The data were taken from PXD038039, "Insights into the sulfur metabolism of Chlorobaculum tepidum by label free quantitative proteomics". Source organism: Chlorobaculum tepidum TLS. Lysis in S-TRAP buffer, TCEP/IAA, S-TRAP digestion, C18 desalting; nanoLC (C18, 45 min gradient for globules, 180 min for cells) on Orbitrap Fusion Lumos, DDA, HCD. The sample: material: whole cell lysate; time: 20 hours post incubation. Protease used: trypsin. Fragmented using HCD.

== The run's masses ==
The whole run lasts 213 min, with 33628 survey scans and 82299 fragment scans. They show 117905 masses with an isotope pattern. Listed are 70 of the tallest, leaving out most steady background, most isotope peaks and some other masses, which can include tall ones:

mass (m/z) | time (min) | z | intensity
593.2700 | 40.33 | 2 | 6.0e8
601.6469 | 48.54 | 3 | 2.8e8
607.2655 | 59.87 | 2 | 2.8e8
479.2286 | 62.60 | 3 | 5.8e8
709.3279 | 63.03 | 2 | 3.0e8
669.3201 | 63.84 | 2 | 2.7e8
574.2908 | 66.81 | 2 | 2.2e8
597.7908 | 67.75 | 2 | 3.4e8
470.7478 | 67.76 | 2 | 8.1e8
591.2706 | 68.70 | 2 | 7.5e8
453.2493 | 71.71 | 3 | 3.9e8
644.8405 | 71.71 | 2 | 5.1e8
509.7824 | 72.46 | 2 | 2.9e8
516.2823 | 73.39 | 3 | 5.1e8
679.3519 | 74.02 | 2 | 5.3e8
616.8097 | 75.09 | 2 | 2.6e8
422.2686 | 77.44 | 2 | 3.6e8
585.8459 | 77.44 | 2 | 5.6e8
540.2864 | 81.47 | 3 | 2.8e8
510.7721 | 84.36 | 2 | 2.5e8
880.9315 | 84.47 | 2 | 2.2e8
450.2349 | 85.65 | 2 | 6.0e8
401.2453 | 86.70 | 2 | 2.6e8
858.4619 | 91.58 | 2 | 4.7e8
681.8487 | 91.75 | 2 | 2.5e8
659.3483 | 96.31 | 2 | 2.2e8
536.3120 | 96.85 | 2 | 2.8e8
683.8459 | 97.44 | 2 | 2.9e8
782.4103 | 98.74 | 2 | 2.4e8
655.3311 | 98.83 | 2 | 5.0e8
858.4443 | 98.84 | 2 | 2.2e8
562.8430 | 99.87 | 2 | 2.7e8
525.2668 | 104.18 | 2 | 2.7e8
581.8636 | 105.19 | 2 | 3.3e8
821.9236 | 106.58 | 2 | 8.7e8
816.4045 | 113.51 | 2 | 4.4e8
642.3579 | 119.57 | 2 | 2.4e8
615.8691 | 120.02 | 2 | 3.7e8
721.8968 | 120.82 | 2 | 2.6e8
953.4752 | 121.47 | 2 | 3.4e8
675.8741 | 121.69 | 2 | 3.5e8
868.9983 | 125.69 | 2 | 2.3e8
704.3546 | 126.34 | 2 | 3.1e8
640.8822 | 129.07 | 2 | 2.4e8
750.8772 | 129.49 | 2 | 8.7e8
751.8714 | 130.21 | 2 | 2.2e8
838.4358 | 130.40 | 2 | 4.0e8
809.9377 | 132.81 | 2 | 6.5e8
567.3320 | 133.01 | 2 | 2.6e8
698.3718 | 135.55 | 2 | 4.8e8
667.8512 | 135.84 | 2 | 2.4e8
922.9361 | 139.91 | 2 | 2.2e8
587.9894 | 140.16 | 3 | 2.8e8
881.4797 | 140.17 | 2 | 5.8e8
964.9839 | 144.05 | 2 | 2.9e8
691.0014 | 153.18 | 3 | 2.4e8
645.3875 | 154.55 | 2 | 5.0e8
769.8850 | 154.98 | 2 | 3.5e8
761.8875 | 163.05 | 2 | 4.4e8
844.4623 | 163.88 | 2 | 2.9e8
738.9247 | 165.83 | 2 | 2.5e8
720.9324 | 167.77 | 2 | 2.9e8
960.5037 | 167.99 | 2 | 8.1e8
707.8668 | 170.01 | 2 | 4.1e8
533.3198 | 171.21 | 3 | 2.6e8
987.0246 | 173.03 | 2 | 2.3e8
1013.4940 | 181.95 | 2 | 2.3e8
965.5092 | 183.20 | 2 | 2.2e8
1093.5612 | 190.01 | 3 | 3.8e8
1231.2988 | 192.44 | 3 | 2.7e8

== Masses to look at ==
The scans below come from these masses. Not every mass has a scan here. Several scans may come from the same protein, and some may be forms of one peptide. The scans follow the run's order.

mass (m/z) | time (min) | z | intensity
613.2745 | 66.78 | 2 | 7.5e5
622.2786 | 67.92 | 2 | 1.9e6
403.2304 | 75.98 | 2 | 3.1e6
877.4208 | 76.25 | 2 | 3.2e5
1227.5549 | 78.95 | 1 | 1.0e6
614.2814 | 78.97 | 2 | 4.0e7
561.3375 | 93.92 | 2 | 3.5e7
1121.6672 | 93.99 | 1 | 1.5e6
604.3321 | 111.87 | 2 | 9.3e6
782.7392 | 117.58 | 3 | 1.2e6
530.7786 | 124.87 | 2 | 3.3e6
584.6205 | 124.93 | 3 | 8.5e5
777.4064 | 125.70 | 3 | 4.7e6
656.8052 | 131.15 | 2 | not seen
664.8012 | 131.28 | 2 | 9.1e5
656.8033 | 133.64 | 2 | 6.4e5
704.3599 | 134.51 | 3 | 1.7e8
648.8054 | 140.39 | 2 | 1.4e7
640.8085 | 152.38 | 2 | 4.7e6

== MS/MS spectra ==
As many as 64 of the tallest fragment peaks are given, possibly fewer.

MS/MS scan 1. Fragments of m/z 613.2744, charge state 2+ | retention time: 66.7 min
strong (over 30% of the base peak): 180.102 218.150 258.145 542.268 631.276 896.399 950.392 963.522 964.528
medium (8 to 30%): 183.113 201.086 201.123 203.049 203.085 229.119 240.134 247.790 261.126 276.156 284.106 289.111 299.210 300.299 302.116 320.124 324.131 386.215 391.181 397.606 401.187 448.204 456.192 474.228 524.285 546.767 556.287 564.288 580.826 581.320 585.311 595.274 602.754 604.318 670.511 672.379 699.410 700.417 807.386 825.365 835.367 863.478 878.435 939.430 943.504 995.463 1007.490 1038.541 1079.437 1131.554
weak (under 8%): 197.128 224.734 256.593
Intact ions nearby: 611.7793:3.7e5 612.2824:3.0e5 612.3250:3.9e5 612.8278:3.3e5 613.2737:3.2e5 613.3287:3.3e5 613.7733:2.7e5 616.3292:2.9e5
Peak labels: 276.16 y2+, 391.18 y3+, 448.20 y4+, 595.27 y5+, 825.37 y7+, 896.40 y8+, 995.46 y9+, 401.19 b4+, 631.28 b6+, 835.37 b8+, 950.39 b9+, 1079.44 b10+, 258.15 y2-H2O+, 203.09 a2+, 320.12 int(FGD)
Ranked matches:
1) M[Oxidation]T[Dehydrated]VATEFGDEK, good, 90%
Source protein: Sulfide dehydrogenase, flavoprotein subunit (fccB-1, Q8KDN1)

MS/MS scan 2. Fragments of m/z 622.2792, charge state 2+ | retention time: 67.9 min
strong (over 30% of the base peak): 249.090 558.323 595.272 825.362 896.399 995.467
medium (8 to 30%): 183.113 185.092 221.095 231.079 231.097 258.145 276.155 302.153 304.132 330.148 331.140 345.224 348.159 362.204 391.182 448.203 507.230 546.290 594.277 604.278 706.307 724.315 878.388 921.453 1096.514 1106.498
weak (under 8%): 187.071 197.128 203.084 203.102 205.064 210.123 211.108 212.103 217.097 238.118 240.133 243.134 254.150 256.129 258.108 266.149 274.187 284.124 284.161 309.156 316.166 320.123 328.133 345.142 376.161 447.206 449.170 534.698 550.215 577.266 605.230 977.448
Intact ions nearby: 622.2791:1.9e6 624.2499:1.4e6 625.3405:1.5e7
Compared with scan 1, this peptide measures about 18.01 Da heavier. Shared peaks include that scan's y2+, y3+, y4+, y5+, y7+, y8+ and y9+.
Peak labels: 276.16 y2+, 391.18 y3+, 448.20 y4+, 595.27 y5+, 724.32 y6+, 825.36 y7+, 896.40 y8+, 995.47 y9+, 1096.51 y10+, 249.09 b2+, 348.16 b3+, 258.15 y2-H2O+, 577.27 y5-H2O+, 706.31 y6-H2O+, 878.39 y8-H2O+, 977.45 y9-H2O+, 185.09 b2-CH4SO+, 231.08 b2-H2O+, 284.16 b3-CH4SO+, 330.15 b3-H2O+, 221.10 a2+, 203.10 int(TE-CO), 231.10 int(TE), 320.12 int(FGD), 449.17 int(EFGD)
Ranked matches:
1) M[Oxidation]TVATEFGDEK, firm, 99%
Source protein: Sulfide dehydrogenase, flavoprotein subunit (fccB-1, Q8KDN1)

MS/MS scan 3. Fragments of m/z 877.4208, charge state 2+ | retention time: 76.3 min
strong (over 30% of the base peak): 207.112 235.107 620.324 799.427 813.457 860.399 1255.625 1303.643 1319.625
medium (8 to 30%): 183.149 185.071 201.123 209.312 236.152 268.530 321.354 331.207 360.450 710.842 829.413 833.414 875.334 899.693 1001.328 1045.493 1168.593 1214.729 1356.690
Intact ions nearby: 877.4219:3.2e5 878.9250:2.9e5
Peak labels: no assignments
Ranked matches: not identified

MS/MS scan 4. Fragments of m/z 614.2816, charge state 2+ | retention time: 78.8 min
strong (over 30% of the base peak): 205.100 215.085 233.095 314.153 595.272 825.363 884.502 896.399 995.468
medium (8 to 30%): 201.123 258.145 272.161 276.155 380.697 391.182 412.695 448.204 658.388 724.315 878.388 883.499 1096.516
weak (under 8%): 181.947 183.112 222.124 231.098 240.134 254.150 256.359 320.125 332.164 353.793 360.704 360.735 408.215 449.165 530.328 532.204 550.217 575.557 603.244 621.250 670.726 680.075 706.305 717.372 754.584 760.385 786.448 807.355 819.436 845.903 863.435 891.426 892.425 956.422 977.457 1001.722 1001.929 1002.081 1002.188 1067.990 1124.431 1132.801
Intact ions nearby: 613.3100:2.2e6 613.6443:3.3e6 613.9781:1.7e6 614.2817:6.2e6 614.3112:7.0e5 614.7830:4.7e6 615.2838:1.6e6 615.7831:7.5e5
Against scan 2, this peptide measures about 16.00 Da lighter. Recurring here: that scan's y3+, y4+, y5+, y6+, y7+, y8+, y9+ and y10+. Shifted by that mass: that scan's b2+ to 233.10, b3+ to 332.16.
Peak labels: 276.16 y2+, 391.18 y3+, 448.20 y4+, 595.27 y5+, 724.32 y6+, 825.36 y7+, 896.40 y8+, 995.47 y9+, 1096.52 y10+, 233.10 b2+, 332.16 b3+, 258.15 y2-H2O+, 706.31 y6-H2O+, 807.36 y7-H2O+, 878.39 y8-H2O+, 977.46 y9-H2O+, 215.09 b2-H2O+, 314.15 b3-H2O+, 205.10 a2+, 183.11 int(TV-H2O), 201.12 int(TV), 231.10 int(TE), 254.15 int(TVA-H2O), 272.16 int(TVA), 320.13 int(FGD), 449.17 int(EFGD)
Ranked matches:
1) MTVATEFGDEK, firm, 99%
Source protein: Sulfide dehydrogenase, flavoprotein subunit (fccB-1, Q8KDN1)
Looks chimeric with: HM[Oxidation]RPTQGMPQGAIIER (3+), giving 530.33 y4+, 658.39 y6+, 786.45 y7+, 883.50 y8+

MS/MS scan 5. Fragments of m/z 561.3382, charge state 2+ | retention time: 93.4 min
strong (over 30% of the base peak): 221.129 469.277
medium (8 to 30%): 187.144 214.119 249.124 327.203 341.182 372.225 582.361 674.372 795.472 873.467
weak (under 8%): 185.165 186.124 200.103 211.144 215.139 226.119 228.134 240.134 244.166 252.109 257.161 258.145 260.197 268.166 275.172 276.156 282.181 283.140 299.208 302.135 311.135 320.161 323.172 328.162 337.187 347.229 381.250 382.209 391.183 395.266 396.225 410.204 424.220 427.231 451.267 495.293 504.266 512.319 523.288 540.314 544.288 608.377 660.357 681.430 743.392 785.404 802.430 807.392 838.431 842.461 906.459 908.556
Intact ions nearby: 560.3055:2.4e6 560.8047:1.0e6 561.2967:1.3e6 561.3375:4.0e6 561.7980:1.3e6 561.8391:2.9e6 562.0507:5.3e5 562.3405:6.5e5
Peak labels: 275.17 y2+, 372.23 y3+, 469.28 y4+, 582.36 y5+, 681.43 y6+, 795.47 y7+, 908.56 y8+, 214.12 b3+, 327.20 b4+, 540.31 b6+, 257.16 y2-H2O+, 258.15 y2-NH3+, 451.27 y4-H2O+, 424.22 b5-NH3+, 523.29 b6-NH3+, 186.12 a3+, 299.21 a4+, 512.32 a6+, 211.14 int(IP), 226.12 int(PQ), 228.13 int(IN), 323.17 int(PPQ)
Ranked matches:
1) GGVINVIPPQK, firm, 99%
Source protein: Sulfide dehydrogenase, flavoprotein subunit (fccB-1, Q8KDN1)

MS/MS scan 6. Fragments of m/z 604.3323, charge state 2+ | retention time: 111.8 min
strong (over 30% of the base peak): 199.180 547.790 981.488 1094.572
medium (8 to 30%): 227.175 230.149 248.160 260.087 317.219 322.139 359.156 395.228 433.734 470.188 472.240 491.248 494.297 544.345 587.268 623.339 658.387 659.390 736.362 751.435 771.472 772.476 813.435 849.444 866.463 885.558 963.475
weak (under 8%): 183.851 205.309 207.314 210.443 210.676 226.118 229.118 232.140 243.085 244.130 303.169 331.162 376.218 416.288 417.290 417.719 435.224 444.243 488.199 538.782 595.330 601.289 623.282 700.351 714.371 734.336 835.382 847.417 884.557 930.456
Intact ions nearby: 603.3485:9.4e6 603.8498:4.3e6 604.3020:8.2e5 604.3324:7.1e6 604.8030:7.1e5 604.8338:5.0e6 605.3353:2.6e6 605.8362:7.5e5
Peak labels: 248.16 y2+, 395.23 y3+, 494.30 y4+, 623.34 y5+, 751.44 y6+, 376.22 y6++, 866.46 y7+, 433.73 y7++, 981.49 y8+, 491.25 y8++, 1094.57 y9+, 547.79 y9++, 227.18 b2+, 714.37 b6+, 813.44 b7+, 230.15 y2-H2O+, 303.17 y5-H2O++, 963.48 y8-H2O+, 538.78 y9-H2O++, 472.24 b8-NH3++, 199.18 a2+, 595.33 precursor-H2O++, 229.12 int(LD), 244.13 int(DK), 359.16 int(DDK), 488.20 int(DDKE)
Ranked matches:
1) ILDDKEVFTK, firm, 99%
Source protein: Sulfide dehydrogenase, flavoprotein subunit (fccB-1, Q8KDN1)

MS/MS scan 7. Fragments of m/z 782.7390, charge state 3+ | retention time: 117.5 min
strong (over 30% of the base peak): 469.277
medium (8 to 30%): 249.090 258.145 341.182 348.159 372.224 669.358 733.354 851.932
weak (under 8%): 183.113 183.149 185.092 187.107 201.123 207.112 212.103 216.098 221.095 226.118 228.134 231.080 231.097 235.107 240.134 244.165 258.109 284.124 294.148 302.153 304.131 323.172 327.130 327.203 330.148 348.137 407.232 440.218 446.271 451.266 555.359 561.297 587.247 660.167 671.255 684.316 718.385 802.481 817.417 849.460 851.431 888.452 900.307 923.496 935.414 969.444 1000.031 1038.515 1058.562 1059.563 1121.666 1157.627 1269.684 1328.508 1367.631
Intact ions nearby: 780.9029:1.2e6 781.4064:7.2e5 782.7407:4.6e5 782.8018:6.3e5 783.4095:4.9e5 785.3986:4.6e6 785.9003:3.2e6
Peak labels: 372.22 y3+, 469.28 y4+, 1121.67 y11+, 849.46 y16++, 1000.03 y19++, 249.09 b2+, 348.16 b3+, 258.15 y2-NH3+, 451.27 y4-H2O+, 446.27 y8-NH3++, 185.09 b2-CH4SO+, 231.08 b2-H2O+, 330.15 b3-H2O+, 221.10 a2+, 183.11 int(TV-H2O), 201.12 int(TV), 226.12 int(PQ), 228.13 int(IN), 231.10 int(TE), 323.17 int(PPQ), 327.20 int(VIN)
Ranked matches:
1) M[Oxidation]TVATEFGDEKGGVINVIPPQK, good, 90%
Source protein: Sulfide dehydrogenase, flavoprotein subunit (fccB-1, Q8KDN1)

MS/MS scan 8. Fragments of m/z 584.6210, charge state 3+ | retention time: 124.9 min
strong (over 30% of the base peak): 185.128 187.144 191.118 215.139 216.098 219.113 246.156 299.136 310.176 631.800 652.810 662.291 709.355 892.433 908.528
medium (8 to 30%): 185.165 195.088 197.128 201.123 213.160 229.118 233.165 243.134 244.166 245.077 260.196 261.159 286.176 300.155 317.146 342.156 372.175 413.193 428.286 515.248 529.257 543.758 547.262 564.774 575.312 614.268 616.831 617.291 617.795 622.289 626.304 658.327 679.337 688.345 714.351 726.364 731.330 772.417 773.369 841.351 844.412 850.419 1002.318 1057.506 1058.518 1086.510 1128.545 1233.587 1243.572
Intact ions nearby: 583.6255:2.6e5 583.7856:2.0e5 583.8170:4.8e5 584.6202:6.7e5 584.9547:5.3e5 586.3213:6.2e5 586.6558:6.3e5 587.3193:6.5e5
Peak labels: 413.19 y7++, 229.12 b2+, 201.12 a2+
Ranked matches:
1) LDPAKMTVATEFGDEK, tentative, 60%
Source protein: Sulfide dehydrogenase, flavoprotein subunit (fccB-1, Q8KDN1), if the peptide is right

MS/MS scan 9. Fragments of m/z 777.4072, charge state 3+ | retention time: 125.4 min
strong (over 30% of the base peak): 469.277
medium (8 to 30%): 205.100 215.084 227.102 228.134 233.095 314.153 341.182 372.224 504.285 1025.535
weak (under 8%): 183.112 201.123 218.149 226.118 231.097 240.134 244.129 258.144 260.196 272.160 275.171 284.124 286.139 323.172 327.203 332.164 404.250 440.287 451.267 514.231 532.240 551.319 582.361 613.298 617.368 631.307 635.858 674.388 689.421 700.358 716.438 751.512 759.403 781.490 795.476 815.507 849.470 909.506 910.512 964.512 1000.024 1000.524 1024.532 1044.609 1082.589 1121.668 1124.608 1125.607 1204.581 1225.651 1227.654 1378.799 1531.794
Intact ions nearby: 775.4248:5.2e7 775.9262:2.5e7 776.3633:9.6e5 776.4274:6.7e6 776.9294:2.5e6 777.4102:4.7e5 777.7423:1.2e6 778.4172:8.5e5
Compared with scan 7, this peptide measures about 16.00 Da lighter. Shared peaks include scan 7's y3+, y4+, y11+, y16++ and y19++. Shifted by that mass: scan 7's b2+ to 233.10, b3+ to 332.16.
Peak labels: 275.17 y2+, 372.22 y3+, 469.28 y4+, 582.36 y5+, 795.48 y7+, 1121.67 y11+, 1378.80 y13+, 849.47 y16++, 964.51 y18++, 1000.02 y19++, 233.10 b2+, 332.16 b3+, 258.14 y2-NH3+, 451.27 y4-H2O+, 215.08 b2-H2O+, 314.15 b3-H2O+, 205.10 a2+, 183.11 int(TV-H2O), 201.12 int(TV), 226.12 int(PQ), 228.13 int(IN), 231.10 int(TE), 272.16 int(TVA), 323.17 int(PPQ), 327.20 int(VIN), 440.29 int(INVI), 1000.52 y19++ isotope
Ranked matches:
1) MTVATEFGDEKGGVINVIPPQK, firm, 99%
Source protein: Sulfide dehydrogenase, flavoprotein subunit (fccB-1, Q8KDN1)

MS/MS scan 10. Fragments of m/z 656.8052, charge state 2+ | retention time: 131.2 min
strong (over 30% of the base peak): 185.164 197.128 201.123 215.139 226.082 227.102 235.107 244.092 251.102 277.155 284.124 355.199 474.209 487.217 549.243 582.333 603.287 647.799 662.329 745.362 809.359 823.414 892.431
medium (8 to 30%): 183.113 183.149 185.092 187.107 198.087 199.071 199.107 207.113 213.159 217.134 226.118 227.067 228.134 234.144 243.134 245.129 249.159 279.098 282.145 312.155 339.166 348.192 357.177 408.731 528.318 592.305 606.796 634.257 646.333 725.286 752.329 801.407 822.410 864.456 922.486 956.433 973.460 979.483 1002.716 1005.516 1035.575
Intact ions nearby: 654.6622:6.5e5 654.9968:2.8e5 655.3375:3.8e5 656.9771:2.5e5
Peak labels: 549.24 y4+, 662.33 y5+, 809.36 y6+, 956.43 y7+, 244.09 b2+, 357.18 b3+, 474.21 y3-H2O+, 745.36 y6-CH4SO+, 892.43 y7-CH4SO+, 1005.52 y8-CH4SO+, 226.08 b2-H2O+, 227.07 b2-NH3+, 339.17 b3-H2O+, 487.22 b4-NH3+, 634.26 b5-NH3+, 647.80 precursor-H2O++
Ranked matches:
1) QDLFM[Oxidation]LGW[Oxidation]DR, fair, 70%
Source protein: Sulfide dehydrogenase, flavoprotein subunit (fccB-1, Q8KDN1), if the peptide is right

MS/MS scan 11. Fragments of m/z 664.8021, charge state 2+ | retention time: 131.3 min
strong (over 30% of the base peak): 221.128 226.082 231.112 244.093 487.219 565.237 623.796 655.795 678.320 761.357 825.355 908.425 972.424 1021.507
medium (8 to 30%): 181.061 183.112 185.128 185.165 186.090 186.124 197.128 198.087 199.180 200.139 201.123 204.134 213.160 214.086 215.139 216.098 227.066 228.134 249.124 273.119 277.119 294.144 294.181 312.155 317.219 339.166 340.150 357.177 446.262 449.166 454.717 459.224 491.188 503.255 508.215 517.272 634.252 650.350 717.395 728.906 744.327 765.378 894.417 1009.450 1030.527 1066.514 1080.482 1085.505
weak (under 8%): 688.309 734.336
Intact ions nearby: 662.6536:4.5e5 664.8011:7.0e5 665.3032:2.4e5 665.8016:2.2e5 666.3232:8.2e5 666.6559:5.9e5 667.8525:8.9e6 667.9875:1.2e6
Peak labels: 508.22 y3+, 565.24 y4+, 678.32 y5+, 825.36 y6+, 972.42 y7+, 1085.51 y8+, 244.09 b2+, 357.18 b3+, 273.12 y2-NH3+, 491.19 y3-NH3+, 761.36 y6-CH4SO+, 908.43 y7-CH4SO+, 1021.51 y8-CH4SO+, 226.08 b2-H2O+, 227.07 b2-NH3+, 339.17 b3-H2O+, 340.15 b3-NH3+, 487.22 b4-NH3+, 634.25 b5-NH3+, 216.10 a2+, 655.80 precursor-H2O++
Ranked matches:
1) QDLFM[Oxidation]LGW[Dioxidation]DR, good, 90%
Source protein: Sulfide dehydrogenase, flavoprotein subunit (fccB-1, Q8KDN1)

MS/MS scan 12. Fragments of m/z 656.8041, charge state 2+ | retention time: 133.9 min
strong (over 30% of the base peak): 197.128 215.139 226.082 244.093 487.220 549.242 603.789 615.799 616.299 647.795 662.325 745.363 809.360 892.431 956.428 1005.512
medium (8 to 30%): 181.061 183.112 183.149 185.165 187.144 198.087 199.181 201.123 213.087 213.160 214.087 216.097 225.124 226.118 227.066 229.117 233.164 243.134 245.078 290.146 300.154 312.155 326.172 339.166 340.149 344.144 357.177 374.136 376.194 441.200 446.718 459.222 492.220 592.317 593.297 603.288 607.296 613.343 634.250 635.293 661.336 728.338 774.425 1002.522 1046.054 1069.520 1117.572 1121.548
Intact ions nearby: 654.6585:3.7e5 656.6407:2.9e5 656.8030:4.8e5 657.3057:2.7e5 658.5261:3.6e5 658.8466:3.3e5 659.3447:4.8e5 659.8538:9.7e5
Against scan 11, the neutral mass is about 16.00 Da lighter. Recurring here: that scan's b2+ and b3+. Shifted by that mass: that scan's y3+ to 492.22, y4+ to 549.24, y5+ to 662.33, y6+ to 809.36, y7+ to 956.43.
Peak labels: 290.15 y2+, 492.22 y3+, 549.24 y4+, 662.33 y5+, 809.36 y6+, 956.43 y7+, 1069.52 y8+, 244.09 b2+, 357.18 b3+, 745.36 y6-CH4SO+, 892.43 y7-CH4SO+, 1005.51 y8-CH4SO+, 226.08 b2-H2O+, 227.07 b2-NH3+, 339.17 b3-H2O+, 340.15 b3-NH3+, 487.22 b4-NH3+, 634.25 b5-NH3+, 216.10 a2+, 647.80 precursor-H2O++, 201.12 int(DL-CO), 229.12 int(DL)
Ranked matches:
1) QDLFM[Oxidation]LGW[Oxidation]DR, good, 90%
Source protein: Sulfide dehydrogenase, flavoprotein subunit (fccB-1, Q8KDN1)

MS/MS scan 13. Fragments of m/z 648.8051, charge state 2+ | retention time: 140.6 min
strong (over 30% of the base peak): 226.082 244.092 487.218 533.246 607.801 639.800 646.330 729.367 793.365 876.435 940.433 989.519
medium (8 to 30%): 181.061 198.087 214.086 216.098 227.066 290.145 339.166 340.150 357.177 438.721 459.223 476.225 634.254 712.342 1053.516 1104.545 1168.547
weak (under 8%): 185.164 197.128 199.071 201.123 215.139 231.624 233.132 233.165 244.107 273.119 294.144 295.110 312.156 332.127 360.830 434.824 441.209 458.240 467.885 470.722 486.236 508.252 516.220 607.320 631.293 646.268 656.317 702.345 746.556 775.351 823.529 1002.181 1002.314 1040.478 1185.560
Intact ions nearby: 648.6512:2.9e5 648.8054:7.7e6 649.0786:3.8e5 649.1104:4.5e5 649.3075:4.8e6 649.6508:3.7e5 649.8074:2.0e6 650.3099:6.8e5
Compared with scan 12, the neutral mass is about 16.00 Da lighter. Shared peaks include scan 12's b2+, b3+ and y2+. Shifted by that mass: scan 12's y3+ to 476.23, y4+ to 533.25, y5+ to 646.33, y6+ to 793.37, y7+ to 940.43.
Peak labels: 290.15 y2+, 476.23 y3+, 533.25 y4+, 646.33 y5+, 793.37 y6+, 940.43 y7+, 470.72 y7++, 1053.52 y8+, 1168.55 y9+, 244.09 b2+, 357.18 b3+, 273.12 y2-NH3+, 516.22 y4-NH3+, 729.37 y6-CH4SO+, 775.35 y6-H2O+, 876.44 y7-CH4SO+, 438.72 y7-CH4SO++, 989.52 y8-CH4SO+, 1104.55 y9-CH4SO+, 226.08 b2-H2O+, 227.07 b2-NH3+, 339.17 b3-H2O+, 340.15 b3-NH3+, 486.24 b4-H2O+, 487.22 b4-NH3+, 634.25 b5-NH3+, 216.10 a2+, 639.80 precursor-H2O++, 244.11 int(GW), 295.11 int(FM[Oxidation])
Ranked matches:
1) QDLFM[Oxidation]LGWDR, firm, 99%
Source protein: Sulfide dehydrogenase, flavoprotein subunit (fccB-1, Q8KDN1)

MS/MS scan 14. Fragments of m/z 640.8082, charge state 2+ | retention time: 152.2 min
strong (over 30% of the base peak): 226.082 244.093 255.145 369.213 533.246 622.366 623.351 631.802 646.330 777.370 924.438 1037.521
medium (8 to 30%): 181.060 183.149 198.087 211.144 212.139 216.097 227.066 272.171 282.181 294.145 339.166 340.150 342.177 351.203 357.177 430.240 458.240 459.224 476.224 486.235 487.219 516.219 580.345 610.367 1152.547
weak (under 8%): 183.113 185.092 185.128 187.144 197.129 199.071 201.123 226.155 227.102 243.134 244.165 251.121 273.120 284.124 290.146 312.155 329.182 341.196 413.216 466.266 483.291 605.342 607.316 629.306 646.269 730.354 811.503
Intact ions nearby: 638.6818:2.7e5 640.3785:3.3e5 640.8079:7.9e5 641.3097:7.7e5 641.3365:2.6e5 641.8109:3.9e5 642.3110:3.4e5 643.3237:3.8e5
Against scan 13, this peptide measures about 15.99 Da lighter. Recurring here: that scan's b2+, b3+, y2+, y3+, y4+ and y5+. Moved by the same mass: scan 13's y6+ to 777.37, y7+ to 924.44, y8+ to 1037.52, y9+ to 1152.55.
Peak labels: 290.15 y2+, 476.22 y3+, 533.25 y4+, 646.33 y5+, 777.37 y6+, 924.44 y7+, 1037.52 y8+, 1152.55 y9+, 244.09 b2+, 357.18 b3+, 273.12 y2-NH3+, 516.22 y4-NH3+, 629.31 y5-NH3+, 226.08 b2-H2O+, 227.07 b2-NH3+, 339.17 b3-H2O+, 340.15 b3-NH3+, 486.24 b4-H2O+, 487.22 b4-NH3+, 730.35 b6-H2O+, 216.10 a2+, 329.18 a3+, 631.80 precursor-H2O++
Ranked matches:
1) QDLFMLGWDR, firm, 99%
Source protein: Sulfide dehydrogenase, flavoprotein subunit (fccB-1, Q8KDN1)

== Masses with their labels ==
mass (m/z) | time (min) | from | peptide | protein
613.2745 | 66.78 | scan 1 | M[Oxidation]T[Dehydrated]VATEFGDEK | fccB-1
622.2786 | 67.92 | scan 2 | M[Oxidation]TVATEFGDEK | fccB-1
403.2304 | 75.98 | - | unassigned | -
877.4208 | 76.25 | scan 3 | unassigned | -
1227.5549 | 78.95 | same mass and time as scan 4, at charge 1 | MTVATEFGDEK | fccB-1
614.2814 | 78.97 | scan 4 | MTVATEFGDEK | fccB-1
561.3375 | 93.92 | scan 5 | GGVINVIPPQK | fccB-1
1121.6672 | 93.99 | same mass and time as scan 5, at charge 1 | GGVINVIPPQK | fccB-1
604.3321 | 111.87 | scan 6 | ILDDKEVFTK | fccB-1
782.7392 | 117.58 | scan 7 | M[Oxidation]TVATEFGDEKGGVINVIPPQK | fccB-1
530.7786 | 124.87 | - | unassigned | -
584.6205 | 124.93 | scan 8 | LDPAKMTVATEFGDEK (uncertain) | fccB-1, if the peptide is right
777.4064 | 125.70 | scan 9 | MTVATEFGDEKGGVINVIPPQK | fccB-1
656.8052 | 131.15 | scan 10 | QDLFM[Oxidation]LGW[Oxidation]DR (uncertain) | fccB-1, if the peptide is right
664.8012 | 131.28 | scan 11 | QDLFM[Oxidation]LGW[Dioxidation]DR | fccB-1
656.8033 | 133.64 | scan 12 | QDLFM[Oxidation]LGW[Oxidation]DR | fccB-1
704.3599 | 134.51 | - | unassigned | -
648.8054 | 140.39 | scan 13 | QDLFM[Oxidation]LGWDR | fccB-1
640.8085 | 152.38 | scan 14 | QDLFMLGWDR | fccB-1

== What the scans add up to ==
- Scans 1, 2, 4, 5, 6, 7, 9, 11, 12, 13 and 14: 5 peptides of Sulfide dehydrogenase, flavoprotein subunit (fccB-1, Q8KDN1). These scans cover residues 223-242 and 267-288 of its 430 residues. Scans 8 and 10 may belong here too.